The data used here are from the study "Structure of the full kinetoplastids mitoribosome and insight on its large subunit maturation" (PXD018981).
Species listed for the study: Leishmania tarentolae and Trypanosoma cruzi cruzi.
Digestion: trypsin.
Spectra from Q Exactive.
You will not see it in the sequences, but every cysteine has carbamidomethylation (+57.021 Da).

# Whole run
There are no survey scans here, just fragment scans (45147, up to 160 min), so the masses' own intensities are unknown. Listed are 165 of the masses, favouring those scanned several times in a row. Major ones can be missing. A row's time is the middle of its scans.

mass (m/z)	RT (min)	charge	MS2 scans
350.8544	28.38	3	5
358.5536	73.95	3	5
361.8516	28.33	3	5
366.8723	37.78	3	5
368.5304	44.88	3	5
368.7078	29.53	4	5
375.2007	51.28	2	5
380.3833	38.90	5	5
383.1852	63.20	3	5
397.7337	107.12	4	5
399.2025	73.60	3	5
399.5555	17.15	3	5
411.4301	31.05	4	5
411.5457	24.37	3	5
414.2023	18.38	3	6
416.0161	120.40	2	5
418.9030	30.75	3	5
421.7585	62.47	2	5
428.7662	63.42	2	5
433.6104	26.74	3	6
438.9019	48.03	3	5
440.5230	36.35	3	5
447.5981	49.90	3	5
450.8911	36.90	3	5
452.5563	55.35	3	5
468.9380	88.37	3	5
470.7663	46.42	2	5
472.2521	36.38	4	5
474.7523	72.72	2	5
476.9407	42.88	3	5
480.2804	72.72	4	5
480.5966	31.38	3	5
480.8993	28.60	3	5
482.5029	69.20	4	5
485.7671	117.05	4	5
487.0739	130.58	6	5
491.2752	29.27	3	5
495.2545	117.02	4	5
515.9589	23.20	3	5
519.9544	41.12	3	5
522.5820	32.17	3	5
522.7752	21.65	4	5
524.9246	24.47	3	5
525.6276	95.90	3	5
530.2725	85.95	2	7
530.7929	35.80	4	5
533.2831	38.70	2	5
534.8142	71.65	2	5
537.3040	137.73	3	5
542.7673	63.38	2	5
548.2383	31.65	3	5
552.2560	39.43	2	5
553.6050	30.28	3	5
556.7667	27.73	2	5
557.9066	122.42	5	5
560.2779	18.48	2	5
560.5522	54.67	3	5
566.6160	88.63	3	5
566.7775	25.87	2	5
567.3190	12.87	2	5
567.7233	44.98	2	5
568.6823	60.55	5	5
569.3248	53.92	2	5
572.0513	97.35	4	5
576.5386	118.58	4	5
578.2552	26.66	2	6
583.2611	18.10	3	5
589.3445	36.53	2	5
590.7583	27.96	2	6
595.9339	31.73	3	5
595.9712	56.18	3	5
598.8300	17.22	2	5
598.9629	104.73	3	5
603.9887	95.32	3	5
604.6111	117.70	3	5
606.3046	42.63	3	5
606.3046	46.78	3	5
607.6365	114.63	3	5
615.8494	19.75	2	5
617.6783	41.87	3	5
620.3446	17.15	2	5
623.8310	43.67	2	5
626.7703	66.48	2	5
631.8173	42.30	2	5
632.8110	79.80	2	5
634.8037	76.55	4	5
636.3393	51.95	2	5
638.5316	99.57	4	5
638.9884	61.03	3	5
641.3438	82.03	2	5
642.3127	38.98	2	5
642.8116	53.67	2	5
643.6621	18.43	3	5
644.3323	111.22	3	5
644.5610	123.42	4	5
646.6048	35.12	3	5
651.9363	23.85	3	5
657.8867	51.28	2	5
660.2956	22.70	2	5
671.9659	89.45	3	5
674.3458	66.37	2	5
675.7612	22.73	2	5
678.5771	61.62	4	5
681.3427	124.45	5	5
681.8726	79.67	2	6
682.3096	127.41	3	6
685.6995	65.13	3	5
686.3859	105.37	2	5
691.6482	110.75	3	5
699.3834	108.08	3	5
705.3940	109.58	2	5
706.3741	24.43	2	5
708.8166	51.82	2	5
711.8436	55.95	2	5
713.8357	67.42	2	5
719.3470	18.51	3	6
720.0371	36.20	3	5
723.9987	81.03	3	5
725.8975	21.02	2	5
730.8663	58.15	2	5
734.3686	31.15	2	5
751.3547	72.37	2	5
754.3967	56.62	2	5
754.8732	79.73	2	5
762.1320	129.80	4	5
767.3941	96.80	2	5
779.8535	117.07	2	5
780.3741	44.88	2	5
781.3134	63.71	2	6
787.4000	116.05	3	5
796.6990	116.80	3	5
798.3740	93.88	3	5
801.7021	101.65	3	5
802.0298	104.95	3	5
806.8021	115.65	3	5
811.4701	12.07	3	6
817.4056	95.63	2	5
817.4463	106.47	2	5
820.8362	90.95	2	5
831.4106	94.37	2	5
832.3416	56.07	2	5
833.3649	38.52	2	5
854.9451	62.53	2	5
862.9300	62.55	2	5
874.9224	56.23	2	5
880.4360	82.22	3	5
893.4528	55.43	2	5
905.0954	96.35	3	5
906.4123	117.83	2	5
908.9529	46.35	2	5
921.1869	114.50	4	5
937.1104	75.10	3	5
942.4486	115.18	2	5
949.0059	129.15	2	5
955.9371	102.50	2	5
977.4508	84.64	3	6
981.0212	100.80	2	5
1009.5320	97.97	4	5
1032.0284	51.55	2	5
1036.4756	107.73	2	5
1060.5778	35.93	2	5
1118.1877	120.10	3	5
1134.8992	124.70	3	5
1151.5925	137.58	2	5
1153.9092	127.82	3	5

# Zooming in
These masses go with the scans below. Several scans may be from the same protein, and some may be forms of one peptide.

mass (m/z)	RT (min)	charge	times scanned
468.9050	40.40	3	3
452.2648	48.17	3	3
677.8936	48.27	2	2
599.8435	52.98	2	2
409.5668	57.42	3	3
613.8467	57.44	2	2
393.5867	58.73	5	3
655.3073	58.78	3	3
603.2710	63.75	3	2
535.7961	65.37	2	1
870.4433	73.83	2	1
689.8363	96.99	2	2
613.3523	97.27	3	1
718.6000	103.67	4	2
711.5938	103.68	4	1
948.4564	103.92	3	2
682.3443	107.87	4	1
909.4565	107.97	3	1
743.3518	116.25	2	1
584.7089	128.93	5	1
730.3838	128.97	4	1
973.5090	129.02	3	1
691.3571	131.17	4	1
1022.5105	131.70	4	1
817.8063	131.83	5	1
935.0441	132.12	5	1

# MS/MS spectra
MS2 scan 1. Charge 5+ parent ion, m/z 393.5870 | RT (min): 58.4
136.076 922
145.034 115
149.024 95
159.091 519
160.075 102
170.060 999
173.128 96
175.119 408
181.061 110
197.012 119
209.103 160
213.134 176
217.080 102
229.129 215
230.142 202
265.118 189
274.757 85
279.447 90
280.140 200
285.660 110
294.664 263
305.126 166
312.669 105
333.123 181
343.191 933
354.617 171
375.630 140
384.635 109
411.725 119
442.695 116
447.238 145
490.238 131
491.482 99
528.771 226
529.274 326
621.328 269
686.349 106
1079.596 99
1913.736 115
What each peak is:
imm Y 136.076
imm W 159.091
y1 175.119
int AH 209.103
y6+++ 229.129
y4++ 230.142
y5-H2O++ 285.660
y5++ 294.664
y6++ 343.191
y8++ 447.238
y9++ 528.771
y11++ 621.328
Proposed peptide: WYEDEGKYAHPEAGRR
Confidence: almost certain, 99%
Lower-ranked matches: none in contention
From: Large ribosomal subunit protein uL15/eL18 domain-containing protein (ECC02_000732, A0A7J6YHD7, Trypanosoma cruzi)

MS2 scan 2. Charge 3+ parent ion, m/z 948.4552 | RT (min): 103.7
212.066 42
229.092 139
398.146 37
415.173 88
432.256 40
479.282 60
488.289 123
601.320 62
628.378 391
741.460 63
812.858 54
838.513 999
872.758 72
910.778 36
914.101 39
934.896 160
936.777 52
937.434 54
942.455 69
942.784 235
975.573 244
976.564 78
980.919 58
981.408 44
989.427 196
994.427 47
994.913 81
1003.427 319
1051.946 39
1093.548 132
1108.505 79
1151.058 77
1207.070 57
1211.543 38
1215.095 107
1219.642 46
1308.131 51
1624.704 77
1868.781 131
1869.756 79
What each peak is:
b2-NH3 212.066
b2 229.092
b3-NH3 398.146
b3 415.173
y4 432.256
y9-H2O++ 479.282
y9++ 488.289
y11-H2O++ 601.320
y6 628.378
y7 741.460
b13++ 812.858
y8 838.513
b15++ 934.896
precursor-H2O+++ 942.455
precursor-NH3+++ 942.784
y9 975.573
b16-H2O++ 994.427
b16-NH3++ 994.913
b16++ 1003.427
b17++ 1051.946
y19++ 1093.548
y20++ 1151.058
y21++ 1215.095
y11 1219.642
y22++ 1308.131
b13 1624.704
b15 1868.781
Proposed peptide: NNWQDFSGRKEFDEDHPLPVVASR
Confidence: highly likely, 90%
Lower-ranked matches: none in contention
From: Large ribosomal subunit protein uL15/eL18 domain-containing protein (ECC02_000732, A0A7J6YHD7, Trypanosoma cruzi)

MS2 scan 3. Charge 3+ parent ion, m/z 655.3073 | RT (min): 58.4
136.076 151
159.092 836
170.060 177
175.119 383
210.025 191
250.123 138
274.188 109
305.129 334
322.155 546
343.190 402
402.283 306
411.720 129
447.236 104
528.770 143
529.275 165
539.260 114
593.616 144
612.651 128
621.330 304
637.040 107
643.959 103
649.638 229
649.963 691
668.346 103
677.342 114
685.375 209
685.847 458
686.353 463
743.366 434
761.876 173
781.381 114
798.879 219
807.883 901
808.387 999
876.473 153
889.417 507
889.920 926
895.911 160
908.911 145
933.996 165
Same neutral mass as scan 1, in a different charge state and at about the same time. Shared peaks include scan 1's y1, y6++, y8++, y9++ and y11++.
What each peak is:
imm Y 136.076
imm W 159.092
y1 175.119
a2 322.155
y6++ 343.190
y7++ 411.720
y8++ 447.236
y9++ 528.770
y9++ 13C 529.275
y11++ 621.330
precursor-NH3+++ 649.638
y6-NH3 668.346
y12-NH3++ 677.342
y6 685.375
y12++ 685.847
y12++ 13C 686.353
y13++ 743.366
y14-H2O++ 798.879
y14++ 807.883
y14++ 13C 808.387
y15++ 889.417
y15++ 13C 889.920
Proposed peptide: WYEDEGKYAHPEAGRR
Confidence: almost certain, 99%
Lower-ranked matches: none in contention
From: Large ribosomal subunit protein uL15/eL18 domain-containing protein (ECC02_000732, A0A7J6YHD7, Trypanosoma cruzi)

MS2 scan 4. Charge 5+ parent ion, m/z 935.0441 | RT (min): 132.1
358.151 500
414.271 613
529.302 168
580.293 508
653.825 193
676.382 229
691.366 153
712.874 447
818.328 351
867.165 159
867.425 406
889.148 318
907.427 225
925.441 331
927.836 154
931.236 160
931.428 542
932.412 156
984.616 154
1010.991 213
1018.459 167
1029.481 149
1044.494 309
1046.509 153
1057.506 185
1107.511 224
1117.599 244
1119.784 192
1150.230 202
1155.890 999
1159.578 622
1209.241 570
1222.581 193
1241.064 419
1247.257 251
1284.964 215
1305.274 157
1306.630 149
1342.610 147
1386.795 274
What each peak is:
y4 529.302
y9++ 580.293
y10++ 653.825
y5 676.382
precursor-NH3^5 931.236
y16++ 1010.991
b11-H2O 1044.494
y9 1159.578
y10 1306.630
Proposed peptide: LIEEAGGSFTGVYMTHDGLYQELHPEEYPVFPEQEFPERK at M+2
Confidence: about even, 60%
Lower-ranked matches: something else [about even, 40%]
From: Large ribosomal subunit protein uL15/eL18 domain-containing protein (ECC02_000732, A0A7J6YHD7, Trypanosoma cruzi), if the peptide is right

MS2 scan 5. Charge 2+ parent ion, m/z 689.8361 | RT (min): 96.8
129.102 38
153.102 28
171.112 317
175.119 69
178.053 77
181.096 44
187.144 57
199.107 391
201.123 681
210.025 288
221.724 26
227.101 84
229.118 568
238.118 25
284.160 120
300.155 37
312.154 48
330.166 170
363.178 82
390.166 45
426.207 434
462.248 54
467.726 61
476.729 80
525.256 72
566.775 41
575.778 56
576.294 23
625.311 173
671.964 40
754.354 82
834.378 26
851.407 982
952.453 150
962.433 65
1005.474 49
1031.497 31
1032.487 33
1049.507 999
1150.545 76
What each peak is:
int TP-CO 171.112
y1 175.119
int TP-H2O 181.096
int TP 199.107
a2 201.123
int PE 227.101
b2 229.118
int TPT 300.155
b3-H2O 312.154
b3 330.166
y3 363.178
int PEY 390.166
y7++ 426.207
y4 462.248
y8-H2O++ 467.726
y8++ 476.729
y9++ 525.256
y10-H2O++ 566.775
y10++ 575.778
b6 625.311
b7 754.354
y7-NH3 834.378
y7 851.407
y8 952.453
y9-H2O 1031.497
y9-NH3 1032.487
y9 1049.507
y10 1150.545
Proposed peptide: DLTPTPEYVGMR
Confidence: almost certain, 99%
Lower-ranked matches: none in contention
From: Large ribosomal subunit protein uL15/eL18 domain-containing protein (ECC02_000732, A0A7J6YHD7, Trypanosoma cruzi)

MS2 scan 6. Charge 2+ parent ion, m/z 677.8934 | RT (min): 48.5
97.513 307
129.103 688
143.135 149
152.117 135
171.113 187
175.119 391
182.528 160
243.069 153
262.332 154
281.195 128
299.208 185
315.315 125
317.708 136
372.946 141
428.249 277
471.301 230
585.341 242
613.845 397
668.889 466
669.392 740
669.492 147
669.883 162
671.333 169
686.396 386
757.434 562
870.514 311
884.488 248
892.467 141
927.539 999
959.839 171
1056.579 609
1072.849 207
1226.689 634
What each peak is:
int GL 171.113
y1 175.119
b3-H2O 281.195
b3 299.208
b4 428.249
y4 471.301
y5 585.341
y12++ 613.845
precursor-H2O++ 668.889
b7 669.392
y6 686.396
y7 757.434
y8 870.514
b9 884.488
y9 927.539
y10 1056.579
y12 1226.689
Proposed peptide: KGLEGLATNPAKR
Confidence: almost certain, 99%
Lower-ranked matches: none in contention
From: Large ribosomal subunit protein uL15/eL18 domain-containing protein (ECC02_000732, A0A7J6YHD7, Trypanosoma cruzi)

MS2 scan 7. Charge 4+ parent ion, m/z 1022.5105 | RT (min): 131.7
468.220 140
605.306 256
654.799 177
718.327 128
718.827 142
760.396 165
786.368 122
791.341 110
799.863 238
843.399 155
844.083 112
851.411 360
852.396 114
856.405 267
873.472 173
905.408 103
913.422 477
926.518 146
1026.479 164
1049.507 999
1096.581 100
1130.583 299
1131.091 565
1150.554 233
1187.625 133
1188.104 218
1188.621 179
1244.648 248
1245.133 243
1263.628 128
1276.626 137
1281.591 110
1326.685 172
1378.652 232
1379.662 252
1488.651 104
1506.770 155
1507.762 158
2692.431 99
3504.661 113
What each peak is:
b4 468.220
b11++ 718.327
b11++ 13C 718.827
b12-NH3++ 791.341
b12++ 799.863
y7 851.411
b7-NH3 852.396
b13++ 856.405
b14++ 913.422
y9 1049.507
y20++ 1130.583
y20++ 13C 1131.091
y10 1150.554
y21++ 1187.625
y11 1263.628
b21-NH3++ 1281.591
y12 1378.652
y12 13C 1379.662
y13 1506.770
y13 13C 1507.762
Proposed peptide: TTQHKWSHWDQYLNPQITQSVKDLTPTPEYVGMR at M+2
Confidence: more likely than not, 70%
Lower-ranked matches: TTQHKWSHWDQYLNPQ[+0.9840]ITQSVKDLTPTPEYVGMR at M+1 [less likely, 10%]; something else [less likely, 20%]
The extra dalton could be deamidation or an isotope peak.
From: Large ribosomal subunit protein uL15/eL18 domain-containing protein (ECC02_000732, A0A7J6YHD7, Trypanosoma cruzi)

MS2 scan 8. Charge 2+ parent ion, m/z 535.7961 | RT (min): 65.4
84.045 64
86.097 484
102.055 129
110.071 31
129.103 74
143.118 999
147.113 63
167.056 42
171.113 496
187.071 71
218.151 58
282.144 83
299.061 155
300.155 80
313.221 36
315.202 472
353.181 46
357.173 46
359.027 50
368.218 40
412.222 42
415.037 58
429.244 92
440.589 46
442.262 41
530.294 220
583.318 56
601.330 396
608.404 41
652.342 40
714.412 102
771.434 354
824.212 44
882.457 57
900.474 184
What each peak is:
imm E-H2O 84.045
imm L/I 86.097
imm E 102.055
y1-H2O 129.103
a2 143.118
y1 147.113
b2 171.113
int EG 187.071
y2 218.151
b3-H2O 282.144
b3 300.155
y3 315.202
b4 357.173
y4-NH3 412.222
y4 429.244
y5 530.294
y6-H2O 583.318
y6 601.330
y7 714.412
y8 771.434
y9 900.474
Proposed peptide: GLEGLATNPAK
Confidence: almost certain, 99%
Lower-ranked matches: none in contention
From: Large ribosomal subunit protein uL15/eL18 domain-containing protein (ECC02_000732, A0A7J6YHD7, Trypanosoma cruzi)

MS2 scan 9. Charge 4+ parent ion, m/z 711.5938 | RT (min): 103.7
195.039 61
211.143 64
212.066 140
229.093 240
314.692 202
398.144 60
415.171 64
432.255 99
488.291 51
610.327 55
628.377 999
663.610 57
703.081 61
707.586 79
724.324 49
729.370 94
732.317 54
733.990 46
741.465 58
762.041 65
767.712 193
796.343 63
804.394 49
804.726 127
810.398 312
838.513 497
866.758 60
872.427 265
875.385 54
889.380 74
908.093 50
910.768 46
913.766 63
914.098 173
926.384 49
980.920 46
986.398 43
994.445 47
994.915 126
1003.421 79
The same neutral mass as scan 2, at another charge and at about the same time. The peaks in common include that scan's b2, b3, b16++, y4, y6, y7, y8 and y9++.
What each peak is:
int PL 211.143
b2-NH3 212.066
b2 229.093
y6++ 314.692
b3-NH3 398.144
b3 415.171
y4 432.255
y9++ 488.291
y11++ 610.327
y6 628.377
y19+++ 729.370
y7 741.465
y20+++ 767.712
y21+++ 810.398
y8 838.513
y22+++ 872.427
b15-NH3++ 926.384
b16-NH3++ 994.915
b16++ 1003.421
Proposed peptide: NNWQDFSGRKEFDEDHPLPVVASR
Confidence: highly likely, 90%
Lower-ranked matches: none in contention
From: Large ribosomal subunit protein uL15/eL18 domain-containing protein (ECC02_000732, A0A7J6YHD7, Trypanosoma cruzi)

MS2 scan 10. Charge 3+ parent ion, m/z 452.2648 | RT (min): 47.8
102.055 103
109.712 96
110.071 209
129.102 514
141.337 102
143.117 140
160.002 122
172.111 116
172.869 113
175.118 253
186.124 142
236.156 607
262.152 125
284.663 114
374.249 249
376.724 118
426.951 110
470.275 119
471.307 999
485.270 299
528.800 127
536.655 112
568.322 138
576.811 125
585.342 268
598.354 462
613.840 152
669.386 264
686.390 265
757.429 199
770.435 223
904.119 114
The same neutral mass as scan 6, in a different charge state. Shared peaks include scan 6's b7, y1, y4, y5, y6, y7 and y12++.
What each peak is:
imm E 102.055
y1 175.118
b2 186.124
y4++ 236.156
y5-NH3++ 284.663
y3 374.249
b8-H2O++ 376.724
y4 471.307
b5 485.270
y10++ 528.800
y5-NH3 568.322
y5 585.342
b6 598.354
y12++ 613.840
b7 669.386
y6 686.390
y7 757.429
b8 770.435
Proposed peptide: KGLEGLATNPAKR
Confidence: almost certain, 99%
Lower-ranked matches: none in contention
From: Large ribosomal subunit protein uL15/eL18 domain-containing protein (ECC02_000732, A0A7J6YHD7, Trypanosoma cruzi)

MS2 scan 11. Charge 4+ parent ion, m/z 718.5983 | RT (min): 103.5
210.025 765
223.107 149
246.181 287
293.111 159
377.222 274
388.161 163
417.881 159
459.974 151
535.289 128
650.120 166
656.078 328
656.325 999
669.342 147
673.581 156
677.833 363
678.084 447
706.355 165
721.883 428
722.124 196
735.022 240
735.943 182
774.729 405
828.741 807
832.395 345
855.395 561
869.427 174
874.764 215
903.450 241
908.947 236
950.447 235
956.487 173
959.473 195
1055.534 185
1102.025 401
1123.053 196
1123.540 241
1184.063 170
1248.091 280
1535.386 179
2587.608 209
What each peak is:
a2 223.107
y2 246.181
y3 377.222
b3 388.161
y22++++ 656.078
y22++++ 13C 656.325
y23++++ 677.833
y23++++ 13C 678.084
b19+++ 735.022
y21+++ 828.741
b21+++ 832.395
y7 855.395
b7 903.450
b15++ 908.947
b16-H2O++ 950.447
b16++ 959.473
b19++ 1102.025
b21++ 1248.091
Proposed peptide: YSHYVRPPTERDFPATVGEYEMVK
Confidence: highly likely, 90%
Lower-ranked matches: none in contention
From: Large ribosomal subunit protein uL15/eL18 domain-containing protein (ECC02_000732, A0A7J6YHD7, Trypanosoma cruzi)

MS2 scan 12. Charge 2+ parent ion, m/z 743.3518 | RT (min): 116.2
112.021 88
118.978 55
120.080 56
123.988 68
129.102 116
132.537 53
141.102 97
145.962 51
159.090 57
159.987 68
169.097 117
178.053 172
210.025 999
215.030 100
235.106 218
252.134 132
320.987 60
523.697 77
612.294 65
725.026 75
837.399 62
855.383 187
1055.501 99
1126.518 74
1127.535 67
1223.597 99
What each peak is:
imm F 120.080
y1-H2O 129.102
a2 235.106
y11++ 612.294
y7 855.383
y9 1055.501
y11 1223.597
Proposed peptide: DFPATVGEYEMVK
Confidence: more likely than not, 75%
Lower-ranked matches: something else [less likely, 25%]
From: Large ribosomal subunit protein uL15/eL18 domain-containing protein (ECC02_000732, A0A7J6YHD7, Trypanosoma cruzi), if the peptide is right

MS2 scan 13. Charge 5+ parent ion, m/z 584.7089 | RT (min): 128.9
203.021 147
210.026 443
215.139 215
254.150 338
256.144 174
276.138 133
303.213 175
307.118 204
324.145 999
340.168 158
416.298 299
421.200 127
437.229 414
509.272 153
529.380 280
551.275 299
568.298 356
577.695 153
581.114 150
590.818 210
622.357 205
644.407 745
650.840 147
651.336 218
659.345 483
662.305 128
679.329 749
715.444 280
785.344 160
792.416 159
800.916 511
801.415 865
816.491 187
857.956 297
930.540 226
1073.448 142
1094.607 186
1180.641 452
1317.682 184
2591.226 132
What each peak is:
int TL 215.139
b4++ 276.138
y2 303.213
b2 324.145
b5++ 340.168
y3 416.298
int PWH 421.200
b3 437.229
y4 529.380
b4 551.275
y10++ 590.818
y5 644.407
b12-H2O++ 650.840
b12-NH3++ 651.336
y11++ 659.345
b5-NH3 662.305
b5 679.329
y6 715.444
b14-H2O++ 792.416
y13++ 800.916
b14++ 801.415
y7 816.491
y8 930.540
y10 1180.641
y11 1317.682
Proposed peptide: WHLNQPGTGTLLPWHSYNTADLLKR at M+1
Confidence: almost certain, 99%
Lower-ranked matches: none in contention
From: Large ribosomal subunit protein uL15/eL18 domain-containing protein (ECC02_000732, A0A7J6YHD7, Trypanosoma cruzi)

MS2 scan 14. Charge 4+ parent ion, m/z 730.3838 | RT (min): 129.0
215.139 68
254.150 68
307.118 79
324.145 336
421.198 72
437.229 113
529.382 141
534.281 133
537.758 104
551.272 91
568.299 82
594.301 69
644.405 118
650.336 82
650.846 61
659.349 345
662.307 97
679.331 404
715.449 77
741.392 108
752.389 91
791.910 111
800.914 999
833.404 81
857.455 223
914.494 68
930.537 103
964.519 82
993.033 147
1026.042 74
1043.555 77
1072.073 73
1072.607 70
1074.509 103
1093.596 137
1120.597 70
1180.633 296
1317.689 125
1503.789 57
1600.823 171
What each peak is:
int TL 215.139
b2 324.145
int PWH 421.198
b3 437.229
y4 529.382
y13+++ 534.281
b10-H2O++ 537.758
b4 551.272
b11-H2O++ 594.301
y5 644.405
b12-H2O++ 650.846
y11++ 659.349
b5-NH3 662.307
b5 679.331
y6 715.449
y12++ 752.389
y13-H2O++ 791.910
y13++ 800.914
b7 833.404
y14++ 857.455
y8 930.537
y16++ 964.519
y17++ 993.033
y18++ 1043.555
y19++ 1072.073
b10-H2O 1074.509
y9 1093.596
y20++ 1120.597
y10 1180.633
y11 1317.689
y13 1600.823
Proposed peptide: WHLNQPGTGTLLPWHSYNTADLLKR
Confidence: almost certain, 99%
Lower-ranked matches: none in contention
From: Large ribosomal subunit protein uL15/eL18 domain-containing protein (ECC02_000732, A0A7J6YHD7, Trypanosoma cruzi)

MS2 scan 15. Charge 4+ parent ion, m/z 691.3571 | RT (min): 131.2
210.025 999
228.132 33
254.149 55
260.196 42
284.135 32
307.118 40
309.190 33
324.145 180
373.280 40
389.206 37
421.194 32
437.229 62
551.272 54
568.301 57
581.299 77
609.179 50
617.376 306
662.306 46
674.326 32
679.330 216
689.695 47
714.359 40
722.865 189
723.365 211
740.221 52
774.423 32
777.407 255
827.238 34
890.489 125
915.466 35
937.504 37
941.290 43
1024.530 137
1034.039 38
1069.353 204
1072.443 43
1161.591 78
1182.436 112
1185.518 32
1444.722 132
Compared with scan 14, the neutral mass is about 156.11 Da lighter. The peaks in common include that scan's b2, b3, b4 and b5. Shifted by that mass, divided by the ion's charge: scan 14's y4 to 373.280 (y3 here), y9 to 937.504 (y8 here), y10 to 1024.530 (y9 here), y11 to 1161.591 (y10 here), y11++ to 581.299 (y10++ here).
What each peak is:
y2 260.196
b2 324.145
y3 373.280
b3 437.229
b4 551.272
y10++ 581.299
b5-NH3 662.306
b5 679.330
y12++ 722.865
y12++ 13C 723.365
y8 937.504
y9 1024.530
y19-NH3++ 1034.039
y10 1161.591
y12 1444.722
Proposed peptide: WHLNQPGTGTLLPWHSYNTADLLK
Confidence: almost certain, 99%
Lower-ranked matches: none in contention
From: Large ribosomal subunit protein uL15/eL18 domain-containing protein (ECC02_000732, A0A7J6YHD7, Trypanosoma cruzi)

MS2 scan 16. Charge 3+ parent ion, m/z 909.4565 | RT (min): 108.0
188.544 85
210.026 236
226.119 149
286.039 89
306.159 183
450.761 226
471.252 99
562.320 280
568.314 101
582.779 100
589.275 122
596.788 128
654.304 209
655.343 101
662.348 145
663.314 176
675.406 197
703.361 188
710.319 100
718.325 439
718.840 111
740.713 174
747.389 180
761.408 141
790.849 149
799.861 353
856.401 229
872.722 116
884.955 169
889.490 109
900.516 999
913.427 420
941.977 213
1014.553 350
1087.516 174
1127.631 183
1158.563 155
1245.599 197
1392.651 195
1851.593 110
What each peak is:
int PQ 226.119
y8++ 450.761
y5 562.320
int PQITQ 568.314
b9++ 596.788
b10++ 654.304
int PQITQS 655.343
y6 675.406
b11++ 718.325
b12-H2O++ 790.849
b12++ 799.861
b13++ 856.401
y8 900.516
b14++ 913.427
y9 1014.553
y10 1127.631
Proposed peptide: TTQHKWSHWDQYLNPQITQSVK at M+1
Confidence: highly likely, 90%
Lower-ranked matches: none in contention
From: Large ribosomal subunit protein uL15/eL18 domain-containing protein (ECC02_000732, A0A7J6YHD7, Trypanosoma cruzi)

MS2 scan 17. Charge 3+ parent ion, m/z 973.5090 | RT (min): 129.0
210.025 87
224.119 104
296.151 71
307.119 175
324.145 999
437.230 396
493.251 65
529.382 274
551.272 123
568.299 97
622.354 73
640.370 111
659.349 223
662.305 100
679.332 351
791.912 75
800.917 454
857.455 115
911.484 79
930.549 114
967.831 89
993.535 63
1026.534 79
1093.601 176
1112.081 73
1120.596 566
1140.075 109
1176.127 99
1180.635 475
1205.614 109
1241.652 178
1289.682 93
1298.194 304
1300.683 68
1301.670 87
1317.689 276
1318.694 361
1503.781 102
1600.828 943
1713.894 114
The same neutral mass as scan 14, at another charge and at about the same time. The peaks in common include that scan's y9, y10, y11, y11++, y13, y13++, y14++ and y20++.
What each peak is:
a2 296.151
b2 324.145
b3 437.230
int HLNQ 493.251
y4 529.382
b4 551.272
y11++ 659.349
b5-NH3 662.305
b5 679.332
y13-H2O++ 791.912
y13++ 800.917
y14++ 857.455
y24+++ 911.484
precursor-NH3+++ 967.831
y9 1093.601
y20-NH3++ 1112.081
y20++ 1120.596
y10 1180.635
b11 1205.614
y22++ 1241.652
y23-NH3++ 1289.682
y23++ 1298.194
b12-H2O 1300.683
b12-NH3 1301.670
y11 1317.689
b12 1318.694
y12 1503.781
y13 1600.828
y14 1713.894
Proposed peptide: WHLNQPGTGTLLPWHSYNTADLLKR
Confidence: almost certain, 99%
Lower-ranked matches: none in contention
From: Large ribosomal subunit protein uL15/eL18 domain-containing protein (ECC02_000732, A0A7J6YHD7, Trypanosoma cruzi)

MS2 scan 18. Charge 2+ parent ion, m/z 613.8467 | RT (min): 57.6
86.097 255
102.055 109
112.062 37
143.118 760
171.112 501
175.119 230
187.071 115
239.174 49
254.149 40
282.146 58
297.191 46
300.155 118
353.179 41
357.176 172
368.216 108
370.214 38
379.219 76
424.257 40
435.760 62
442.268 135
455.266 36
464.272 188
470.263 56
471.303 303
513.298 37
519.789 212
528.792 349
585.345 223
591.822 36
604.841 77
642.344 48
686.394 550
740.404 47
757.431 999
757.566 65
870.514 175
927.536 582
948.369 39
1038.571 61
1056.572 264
Compared with scan 6, this peptide measures about 128.09 Da lighter. The peaks in common include scan 6's y1, y4, y5, y6, y7, y8, y9 and y10. Moved by the same mass: scan 6's b3 to 171.112 (b2 here), b4 to 300.155 (b3 here).
What each peak is:
imm L/I 86.097
imm E 102.055
a2 143.118
b2 171.112
y1 175.119
int EG 187.071
b3-H2O 282.146
int PAK 297.191
b3 300.155
b4 357.176
y7-H2O++ 370.214
y7++ 379.219
y8++ 435.760
a5 442.268
y9-H2O++ 455.266
y9++ 464.272
b5 470.263
y4 471.303
y10-H2O++ 519.789
y10++ 528.792
y5 585.345
precursor-H2O++ 604.841
b7 642.344
y6 686.394
y7-NH3 740.404
y7 757.431
y8 870.514
y9 927.536
y10-H2O 1038.571
y10 1056.572
Proposed peptide: GLEGLATNPAKR
Confidence: almost certain, 99%
Lower-ranked matches: none in contention
From: Large ribosomal subunit protein uL15/eL18 domain-containing protein (ECC02_000732, A0A7J6YHD7, Trypanosoma cruzi)

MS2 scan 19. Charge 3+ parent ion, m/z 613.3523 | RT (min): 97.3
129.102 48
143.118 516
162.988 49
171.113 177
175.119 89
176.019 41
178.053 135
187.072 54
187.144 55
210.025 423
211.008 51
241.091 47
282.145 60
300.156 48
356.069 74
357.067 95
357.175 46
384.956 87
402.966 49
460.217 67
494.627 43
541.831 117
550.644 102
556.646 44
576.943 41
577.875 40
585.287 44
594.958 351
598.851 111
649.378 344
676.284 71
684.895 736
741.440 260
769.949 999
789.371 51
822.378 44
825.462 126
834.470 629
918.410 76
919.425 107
Relative to scan 18, this peptide measures about 611.36 Da heavier. Recurring here: scan 18's b2, b3, b4 and y1. Moved by the same mass, divided by the ion's charge: that scan's y7++ to 684.895 (y12++ here), y8++ to 741.440 (y13++ here), y9++ to 769.949 (y14++ here), y10++ to 834.470 (y15++ here).
What each peak is:
a2 143.118
b2 171.113
y1 175.119
int EG 187.072
b3-H2O 282.145
b3 300.156
b4 357.175
y9++ 541.831
y15+++ 556.646
y10++ 598.851
y11++ 649.378
y12++ 684.895
y13++ 741.440
y14++ 769.949
y15-H2O++ 825.462
y15++ 834.470
Proposed peptide: GLEGLATNPAKRGWLVR
Confidence: almost certain, 99%
Lower-ranked matches: none in contention
From: Large ribosomal subunit protein uL15/eL18 domain-containing protein (ECC02_000732, A0A7J6YHD7, Trypanosoma cruzi)

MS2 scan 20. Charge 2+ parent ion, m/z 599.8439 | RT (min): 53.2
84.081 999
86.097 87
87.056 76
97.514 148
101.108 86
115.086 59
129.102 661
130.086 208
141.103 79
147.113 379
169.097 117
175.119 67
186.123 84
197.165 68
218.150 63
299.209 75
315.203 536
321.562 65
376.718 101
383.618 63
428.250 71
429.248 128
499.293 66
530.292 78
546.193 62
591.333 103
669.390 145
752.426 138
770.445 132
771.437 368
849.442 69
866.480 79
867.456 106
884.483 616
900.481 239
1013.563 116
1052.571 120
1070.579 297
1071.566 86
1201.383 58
Compared with scan 8, the neutral mass is about 128.10 Da heavier. Shared peaks include that scan's y1, y2, y3, y4, y5, y8 and y9. Moved by the same mass: scan 8's b2 to 299.209 (b3 here), b3 to 428.250 (b4 here).
What each peak is:
imm K-NH3 84.081
imm L/I 86.097
imm N 87.056
a1 101.108
y1-H2O 129.102
y1-NH3 130.086
y1 147.113
b2-NH3 169.097
b2 186.123
y2 218.150
b3 299.209
y3 315.203
b8-H2O++ 376.718
b4 428.250
y4 429.248
y5 530.292
precursor-NH3++ 591.333
b7 669.390
b8-H2O 752.426
b8 770.445
y8 771.437
b9-H2O 866.480
b9-NH3 867.456
b9 884.483
y9 900.481
y10 1013.563
b11 1052.571
y11 1070.579
Proposed peptide: KGLEGLATNPAK
Confidence: almost certain, 99%
Lower-ranked matches: none in contention
From: Large ribosomal subunit protein uL15/eL18 domain-containing protein (ECC02_000732, A0A7J6YHD7, Trypanosoma cruzi)

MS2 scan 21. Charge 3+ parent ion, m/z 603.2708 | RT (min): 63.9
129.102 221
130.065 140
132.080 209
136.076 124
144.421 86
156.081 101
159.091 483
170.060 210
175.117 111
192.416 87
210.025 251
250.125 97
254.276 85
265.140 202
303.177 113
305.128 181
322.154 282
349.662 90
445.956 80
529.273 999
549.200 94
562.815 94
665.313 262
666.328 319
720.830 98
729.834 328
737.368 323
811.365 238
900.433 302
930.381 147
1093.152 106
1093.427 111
Against scan 3, this peptide measures about 156.11 Da lighter. Recurring here: that scan's y1. Shifted by that mass, divided by the ion's charge: scan 3's y6 to 529.273 (y5 here), y6++ to 265.140 (y5++ here), y13++ to 665.313 (y12++ here), y14++ to 729.834 (y13++ here), y15++ to 811.365 (y14++ here).
What each peak is:
imm Y 136.076
imm W 159.091
y1 175.117
y5++ 265.140
y3 303.177
a2 322.154
y5 529.273
y12++ 665.313
y6 666.328
y13-H2O++ 720.830
y13++ 729.834
y7 737.368
y14++ 811.365
y8 900.433
Proposed peptide: WYEDEGKYAHPEAGR
Confidence: almost certain, 99%
Lower-ranked matches: none in contention
From: Large ribosomal subunit protein uL15/eL18 domain-containing protein (ECC02_000732, A0A7J6YHD7, Trypanosoma cruzi)

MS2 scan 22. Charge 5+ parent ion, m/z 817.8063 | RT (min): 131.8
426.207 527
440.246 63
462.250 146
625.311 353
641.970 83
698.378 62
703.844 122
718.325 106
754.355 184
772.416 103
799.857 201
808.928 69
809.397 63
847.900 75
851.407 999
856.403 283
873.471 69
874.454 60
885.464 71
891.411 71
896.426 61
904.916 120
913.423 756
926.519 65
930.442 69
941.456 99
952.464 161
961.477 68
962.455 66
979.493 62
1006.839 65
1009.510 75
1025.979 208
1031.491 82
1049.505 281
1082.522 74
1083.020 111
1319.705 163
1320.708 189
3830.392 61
Relative to scan 5, the neutral mass is about 2706.34 Da heavier. Recurring here: scan 5's y4, y7, y7++, y8 and y9.
What each peak is:
y7++ 426.207
int PQIT 440.246
y4 462.250
y5 625.311
b11++ 718.325
y6 754.355
b12++ 799.857
y7 851.407
b13++ 856.403
b14-NH3++ 904.916
b14++ 913.423
b23+++ 941.456
y8 952.464
y17++ 961.477
y18-NH3++ 1009.510
b16++ 1025.979
y9-H2O 1031.491
y9 1049.505
b17++ 1082.522
b17++ 13C 1083.020
Proposed peptide: TTQHKWSHWDQYLNPQITQSVKDLTPTPEYVGMR
Confidence: highly likely, 90%
Lower-ranked matches: none in contention
From: Large ribosomal subunit protein uL15/eL18 domain-containing protein (ECC02_000732, A0A7J6YHD7, Trypanosoma cruzi)

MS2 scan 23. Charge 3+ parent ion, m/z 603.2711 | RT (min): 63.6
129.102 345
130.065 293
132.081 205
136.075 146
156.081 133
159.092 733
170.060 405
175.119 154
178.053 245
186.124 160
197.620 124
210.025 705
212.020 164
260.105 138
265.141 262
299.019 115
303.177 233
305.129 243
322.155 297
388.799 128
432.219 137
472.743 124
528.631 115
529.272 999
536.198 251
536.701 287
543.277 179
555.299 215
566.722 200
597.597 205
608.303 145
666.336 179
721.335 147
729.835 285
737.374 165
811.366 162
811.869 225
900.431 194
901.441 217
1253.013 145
The same precursor as scan 21 and at about the same time. Shared peaks include scan 21's y3, y5, y5++, y6, y7, y8, y13++ and y14++.
What each peak is:
imm Y 136.075
imm W 159.092
y1 175.119
int GK 186.124
y5++ 265.141
y3 303.177
a2 322.155
y4 432.219
y5 529.272
y10++ 543.277
precursor-NH3+++ 597.597
y6 666.336
y13++ 729.835
y7 737.374
y14++ 811.366
y14++ 13C 811.869
y8 900.431
y8 13C 901.441
Proposed peptide: WYEDEGKYAHPEAGR
Confidence: almost certain, 99%
Lower-ranked matches: none in contention
From: Large ribosomal subunit protein uL15/eL18 domain-containing protein (ECC02_000732, A0A7J6YHD7, Trypanosoma cruzi)

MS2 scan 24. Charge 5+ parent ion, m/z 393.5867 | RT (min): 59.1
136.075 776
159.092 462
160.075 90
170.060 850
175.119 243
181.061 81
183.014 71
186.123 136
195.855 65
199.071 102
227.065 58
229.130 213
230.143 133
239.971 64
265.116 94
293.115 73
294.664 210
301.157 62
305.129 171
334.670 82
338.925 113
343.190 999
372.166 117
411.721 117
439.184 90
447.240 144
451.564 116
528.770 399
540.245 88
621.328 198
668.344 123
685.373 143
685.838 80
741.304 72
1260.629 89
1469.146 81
Same precursor as scan 1. The peaks in common include that scan's y1, y4++, y5++, y6++, y6+++, y8++, y9++ and y11++.
What each peak is:
imm Y 136.075
imm W 159.092
y1 175.119
int GK 186.123
y6+++ 229.130
y4++ 230.143
int YE-CO 265.116
int YE 293.115
y5++ 294.664
y6++ 343.190
int YAH 372.166
y7++ 411.721
y8++ 447.240
y9++ 528.770
y11++ 621.328
y6-NH3 668.344
y6 685.373
Proposed peptide: WYEDEGKYAHPEAGRR
Confidence: almost certain, 99%
Lower-ranked matches: none in contention
From: Large ribosomal subunit protein uL15/eL18 domain-containing protein (ECC02_000732, A0A7J6YHD7, Trypanosoma cruzi)

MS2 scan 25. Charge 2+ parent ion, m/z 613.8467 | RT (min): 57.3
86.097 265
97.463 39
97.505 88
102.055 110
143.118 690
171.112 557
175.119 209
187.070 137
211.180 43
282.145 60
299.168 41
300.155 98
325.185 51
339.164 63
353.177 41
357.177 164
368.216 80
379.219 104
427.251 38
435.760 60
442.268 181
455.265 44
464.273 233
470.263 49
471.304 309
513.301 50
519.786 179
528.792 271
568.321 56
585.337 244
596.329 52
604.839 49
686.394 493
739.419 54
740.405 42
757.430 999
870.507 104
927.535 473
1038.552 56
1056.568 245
The same precursor as scan 18 and at about the same time. The peaks in common include that scan's y7, y7++, y8, y8++, y9, y9++, y10 and y10++.
What each peak is:
imm L/I 86.097
imm E 102.055
a2 143.118
b2 171.112
y1 175.119
int EG 187.070
b3-H2O 282.145
b3 300.155
b4-H2O 339.164
b4 357.177
y7++ 379.219
y8-NH3++ 427.251
y8++ 435.760
a5 442.268
y9-H2O++ 455.265
y9++ 464.273
b5 470.263
y4 471.304
y10-H2O++ 519.786
y10++ 528.792
y5-NH3 568.321
precursor-H2O++ 604.839
y6 686.394
y7-H2O 739.419
y7-NH3 740.405
y7 757.430
y8 870.507
y9 927.535
y10 1056.568
Proposed peptide: GLEGLATNPAKR
Confidence: almost certain, 99%
Lower-ranked matches: none in contention
From: Large ribosomal subunit protein uL15/eL18 domain-containing protein (ECC02_000732, A0A7J6YHD7, Trypanosoma cruzi)

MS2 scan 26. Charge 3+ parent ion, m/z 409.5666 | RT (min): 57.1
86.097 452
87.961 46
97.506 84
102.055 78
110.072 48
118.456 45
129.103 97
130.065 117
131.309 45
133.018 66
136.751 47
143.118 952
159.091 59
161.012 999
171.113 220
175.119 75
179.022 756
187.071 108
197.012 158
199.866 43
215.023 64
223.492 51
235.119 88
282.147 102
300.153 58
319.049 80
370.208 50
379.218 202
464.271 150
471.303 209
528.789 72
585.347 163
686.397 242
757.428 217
Same neutral mass as scan 18, in a different charge state. The peaks in common include scan 18's y1, y4, y5, y6, y7, y7++, y9++ and y10++.
What each peak is:
imm L/I 86.097
imm E 102.055
a2 143.118
b2 171.113
y1 175.119
int EG 187.071
b3-H2O 282.147
b3 300.153
y7-H2O++ 370.208
y7++ 379.218
y9++ 464.271
y4 471.303
y10++ 528.789
y5 585.347
y6 686.397
y7 757.428
Proposed peptide: GLEGLATNPAKR
Confidence: almost certain, 99%
Lower-ranked matches: none in contention
From: Large ribosomal subunit protein uL15/eL18 domain-containing protein (ECC02_000732, A0A7J6YHD7, Trypanosoma cruzi)

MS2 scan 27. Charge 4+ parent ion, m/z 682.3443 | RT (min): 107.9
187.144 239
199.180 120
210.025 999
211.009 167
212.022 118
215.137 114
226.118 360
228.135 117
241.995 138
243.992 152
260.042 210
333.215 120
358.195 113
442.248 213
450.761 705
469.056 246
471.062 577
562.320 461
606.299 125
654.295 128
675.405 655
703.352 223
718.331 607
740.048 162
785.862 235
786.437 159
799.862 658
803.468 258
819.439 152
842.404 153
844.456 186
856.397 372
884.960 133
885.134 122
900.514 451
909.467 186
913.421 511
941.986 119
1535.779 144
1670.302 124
What each peak is:
int IT-CO 187.144
int IT 215.137
int PQ 226.118
int LN 228.135
y3 333.215
y8-NH3++ 442.248
y8++ 450.761
y5 562.320
b10++ 654.295
y6 675.405
b11++ 718.331
y7-NH3 786.437
b12++ 799.862
y7 803.468
b13++ 856.397
y8 900.514
b14++ 913.421
Proposed peptide: TTQHKWSHWDQYLNPQITQSVK at M+1
Confidence: highly likely, 90%
Lower-ranked matches: none in contention
From: Large ribosomal subunit protein uL15/eL18 domain-containing protein (ECC02_000732, A0A7J6YHD7, Trypanosoma cruzi)

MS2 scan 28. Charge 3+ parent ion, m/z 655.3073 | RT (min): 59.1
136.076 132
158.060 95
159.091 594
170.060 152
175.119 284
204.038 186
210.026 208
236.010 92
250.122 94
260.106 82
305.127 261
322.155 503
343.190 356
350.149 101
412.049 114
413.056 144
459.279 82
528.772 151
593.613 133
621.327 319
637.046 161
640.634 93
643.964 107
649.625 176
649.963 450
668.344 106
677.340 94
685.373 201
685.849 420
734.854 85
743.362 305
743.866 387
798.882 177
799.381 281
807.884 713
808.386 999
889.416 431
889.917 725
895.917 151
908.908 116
Same precursor as scan 3. The peaks in common include that scan's y6, y6++, y9++, y11++, y12++, y13++, y14++ and y15++.
What each peak is:
imm Y 136.076
imm W 159.091
y1 175.119
a2 322.155
y6++ 343.190
b2 350.149
y4 459.279
y9++ 528.772
y11++ 621.327
precursor-NH3+++ 649.625
y6-NH3 668.344
y12-NH3++ 677.340
y6 685.373
y12++ 685.849
y13-NH3++ 734.854
y13++ 743.362
y13++ 13C 743.866
y14-H2O++ 798.882
y14-H2O++ 13C 799.381
y14++ 807.884
y14++ 13C 808.386
y15++ 889.416
y15++ 13C 889.917
Proposed peptide: WYEDEGKYAHPEAGRR
Confidence: almost certain, 99%
Lower-ranked matches: none in contention
From: Large ribosomal subunit protein uL15/eL18 domain-containing protein (ECC02_000732, A0A7J6YHD7, Trypanosoma cruzi)

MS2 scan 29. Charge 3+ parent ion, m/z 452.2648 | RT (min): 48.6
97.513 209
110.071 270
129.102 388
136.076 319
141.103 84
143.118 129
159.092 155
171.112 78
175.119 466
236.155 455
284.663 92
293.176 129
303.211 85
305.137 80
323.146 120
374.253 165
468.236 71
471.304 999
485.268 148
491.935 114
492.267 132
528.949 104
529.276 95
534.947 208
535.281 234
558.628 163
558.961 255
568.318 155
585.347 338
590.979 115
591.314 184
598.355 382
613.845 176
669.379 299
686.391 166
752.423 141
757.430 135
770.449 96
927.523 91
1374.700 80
The same precursor as scan 10. The peaks in common include that scan's y1, y3, y4, y4++, y5, y6, y7 and y12++.
What each peak is:
b3-H2O++ 141.103
int GL-CO 143.118
int GL 171.112
y1 175.119
y4++ 236.155
y5-NH3++ 284.663
y5++ 293.176
y2 303.211
y3 374.253
y4 471.304
b5 485.268
y5-NH3 568.318
y5 585.347
b6 598.355
y12++ 613.845
y6 686.391
b8-H2O 752.423
y7 757.430
b8 770.449
Proposed peptide: KGLEGLATNPAKR
Confidence: almost certain, 99%
Lower-ranked matches: none in contention
From: Large ribosomal subunit protein uL15/eL18 domain-containing protein (ECC02_000732, A0A7J6YHD7, Trypanosoma cruzi)

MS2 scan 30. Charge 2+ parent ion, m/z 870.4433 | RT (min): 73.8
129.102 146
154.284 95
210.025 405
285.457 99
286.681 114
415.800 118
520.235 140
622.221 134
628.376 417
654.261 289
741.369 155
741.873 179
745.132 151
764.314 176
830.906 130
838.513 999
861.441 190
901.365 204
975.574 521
What each peak is:
b4 520.235
y6 628.376
y13++ 741.369
y13++ 13C 741.873
b6 764.314
y8 838.513
b7 901.365
y9 975.574
Proposed peptide: KEFDEDHPLPVVASR at M+1
Confidence: highly likely, 90%
Lower-ranked matches: none in contention
From: Large ribosomal subunit protein uL15/eL18 domain-containing protein (ECC02_000732, A0A7J6YHD7, Trypanosoma cruzi)

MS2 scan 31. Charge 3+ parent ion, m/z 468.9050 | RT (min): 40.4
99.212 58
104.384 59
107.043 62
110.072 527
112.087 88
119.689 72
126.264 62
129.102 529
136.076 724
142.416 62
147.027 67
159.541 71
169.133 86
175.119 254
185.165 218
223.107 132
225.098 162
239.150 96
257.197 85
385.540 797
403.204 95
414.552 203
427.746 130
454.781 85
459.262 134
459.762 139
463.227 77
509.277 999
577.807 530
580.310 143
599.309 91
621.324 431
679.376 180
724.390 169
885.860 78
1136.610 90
What each peak is:
imm H 110.072
imm R-NH3 112.087
imm Y 136.076
y1 175.119
a2 223.107
int SH 225.098
y9+++ 385.540
y10+++ 414.552
y7++ 427.746
precursor-NH3+++ 463.227
y8++ 509.277
y9++ 577.807
y5 599.309
y10++ 621.324
Proposed peptide: YSHYVRPPTER
Confidence: almost certain, 99%
Lower-ranked matches: none in contention
From: Large ribosomal subunit protein uL15/eL18 domain-containing protein (ECC02_000732, A0A7J6YHD7, Trypanosoma cruzi)

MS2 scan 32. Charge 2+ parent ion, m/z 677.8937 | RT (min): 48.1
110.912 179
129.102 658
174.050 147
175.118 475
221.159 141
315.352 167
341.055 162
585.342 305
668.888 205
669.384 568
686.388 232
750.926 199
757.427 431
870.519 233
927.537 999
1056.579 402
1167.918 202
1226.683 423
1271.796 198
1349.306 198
The same neutral mass as scan 10, at another charge and at about the same time. The peaks in common include scan 10's b7, y1, y5, y6 and y7.
What each peak is:
y1 175.118
y5 585.342
precursor-H2O++ 668.888
b7 669.384
y6 686.388
y7 757.427
y8 870.519
y9 927.537
y10 1056.579
y12 1226.683
Proposed peptide: KGLEGLATNPAKR
Confidence: almost certain, 99%
Lower-ranked matches: none in contention
From: Large ribosomal subunit protein uL15/eL18 domain-containing protein (ECC02_000732, A0A7J6YHD7, Trypanosoma cruzi)

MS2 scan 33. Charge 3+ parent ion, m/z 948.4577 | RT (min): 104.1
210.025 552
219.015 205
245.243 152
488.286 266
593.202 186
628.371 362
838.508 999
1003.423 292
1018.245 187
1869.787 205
Same neutral mass as scan 9, at another charge and at about the same time. Shared peaks include scan 9's b16++, y6, y8 and y9++.
What each peak is:
y9++ 488.286
y6 628.371
y8 838.508
b16++ 1003.423
Proposed peptide: NNWQDFSGRKEFDEDHPLPVVASR
Confidence: about even, 60%
Lower-ranked matches: something else [about even, 40%]
From: Large ribosomal subunit protein uL15/eL18 domain-containing protein (ECC02_000732, A0A7J6YHD7, Trypanosoma cruzi), if the peptide is right

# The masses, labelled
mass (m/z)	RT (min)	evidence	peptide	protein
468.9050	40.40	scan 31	YSHYVRPPTER	Large ribosomal subunit protein uL15/eL18 domain-containing protein (A0A7J6YHD7)
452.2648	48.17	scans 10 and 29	KGLEGLATNPAKR	Large ribosomal subunit protein uL15/eL18 domain-containing protein (A0A7J6YHD7)
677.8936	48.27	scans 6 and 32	KGLEGLATNPAKR	Large ribosomal subunit protein uL15/eL18 domain-containing protein (A0A7J6YHD7)
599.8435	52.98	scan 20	KGLEGLATNPAK	Large ribosomal subunit protein uL15/eL18 domain-containing protein (A0A7J6YHD7)
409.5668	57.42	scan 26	GLEGLATNPAKR	Large ribosomal subunit protein uL15/eL18 domain-containing protein (A0A7J6YHD7)
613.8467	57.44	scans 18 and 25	GLEGLATNPAKR	Large ribosomal subunit protein uL15/eL18 domain-containing protein (A0A7J6YHD7)
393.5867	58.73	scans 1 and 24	WYEDEGKYAHPEAGRR	Large ribosomal subunit protein uL15/eL18 domain-containing protein (A0A7J6YHD7)
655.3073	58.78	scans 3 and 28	WYEDEGKYAHPEAGRR	Large ribosomal subunit protein uL15/eL18 domain-containing protein (A0A7J6YHD7)
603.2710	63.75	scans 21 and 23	WYEDEGKYAHPEAGR	Large ribosomal subunit protein uL15/eL18 domain-containing protein (A0A7J6YHD7)
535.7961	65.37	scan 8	GLEGLATNPAK	Large ribosomal subunit protein uL15/eL18 domain-containing protein (A0A7J6YHD7)
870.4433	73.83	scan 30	KEFDEDHPLPVVASR at M+1	Large ribosomal subunit protein uL15/eL18 domain-containing protein (A0A7J6YHD7)
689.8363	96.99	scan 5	DLTPTPEYVGMR	Large ribosomal subunit protein uL15/eL18 domain-containing protein (A0A7J6YHD7)
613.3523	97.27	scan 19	GLEGLATNPAKRGWLVR	Large ribosomal subunit protein uL15/eL18 domain-containing protein (A0A7J6YHD7)
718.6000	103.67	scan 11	YSHYVRPPTERDFPATVGEYEMVK	Large ribosomal subunit protein uL15/eL18 domain-containing protein (A0A7J6YHD7)
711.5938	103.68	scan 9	NNWQDFSGRKEFDEDHPLPVVASR	Large ribosomal subunit protein uL15/eL18 domain-containing protein (A0A7J6YHD7)
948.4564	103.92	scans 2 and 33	NNWQDFSGRKEFDEDHPLPVVASR	Large ribosomal subunit protein uL15/eL18 domain-containing protein (A0A7J6YHD7)
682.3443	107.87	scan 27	TTQHKWSHWDQYLNPQITQSVK at M+1	Large ribosomal subunit protein uL15/eL18 domain-containing protein (A0A7J6YHD7)
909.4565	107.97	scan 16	TTQHKWSHWDQYLNPQITQSVK at M+1	Large ribosomal subunit protein uL15/eL18 domain-containing protein (A0A7J6YHD7)
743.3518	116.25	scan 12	DFPATVGEYEMVK (uncertain)	Large ribosomal subunit protein uL15/eL18 domain-containing protein (A0A7J6YHD7), if the peptide is right
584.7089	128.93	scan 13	WHLNQPGTGTLLPWHSYNTADLLKR at M+1	Large ribosomal subunit protein uL15/eL18 domain-containing protein (A0A7J6YHD7)
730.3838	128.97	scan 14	WHLNQPGTGTLLPWHSYNTADLLKR	Large ribosomal subunit protein uL15/eL18 domain-containing protein (A0A7J6YHD7)
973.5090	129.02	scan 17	WHLNQPGTGTLLPWHSYNTADLLKR	Large ribosomal subunit protein uL15/eL18 domain-containing protein (A0A7J6YHD7)
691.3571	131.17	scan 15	WHLNQPGTGTLLPWHSYNTADLLK	Large ribosomal subunit protein uL15/eL18 domain-containing protein (A0A7J6YHD7)
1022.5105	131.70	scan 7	TTQHKWSHWDQYLNPQITQSVKDLTPTPEYVGMR at M+2 (uncertain)	Large ribosomal subunit protein uL15/eL18 domain-containing protein (A0A7J6YHD7)
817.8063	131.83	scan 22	TTQHKWSHWDQYLNPQITQSVKDLTPTPEYVGMR	Large ribosomal subunit protein uL15/eL18 domain-containing protein (A0A7J6YHD7)
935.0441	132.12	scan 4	LIEEAGGSFTGVYMTHDGLYQELHPEEYPVFPEQEFPERK at M+2 (uncertain)	Large ribosomal subunit protein uL15/eL18 domain-containing protein (A0A7J6YHD7), if the peptide is right

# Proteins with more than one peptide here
- Scans 1, 2, 3, 5, 6, 7, 8, 9, 10, 11, 13, 14, 15, 16, 17, 18, 19, 20, 21, 22, 23, 24, 25, 26, 27, 28, 29, 30, 31 and 32: 16 peptides of Large ribosomal subunit protein uL15/eL18 domain-containing protein (ECC02_000732, A0A7J6YHD7, Trypanosoma cruzi). These scans cover residues 46-69, 74-107, 283-340 and 345-369 of its 374 residues. Scans 4, 12 and 33 may belong here too.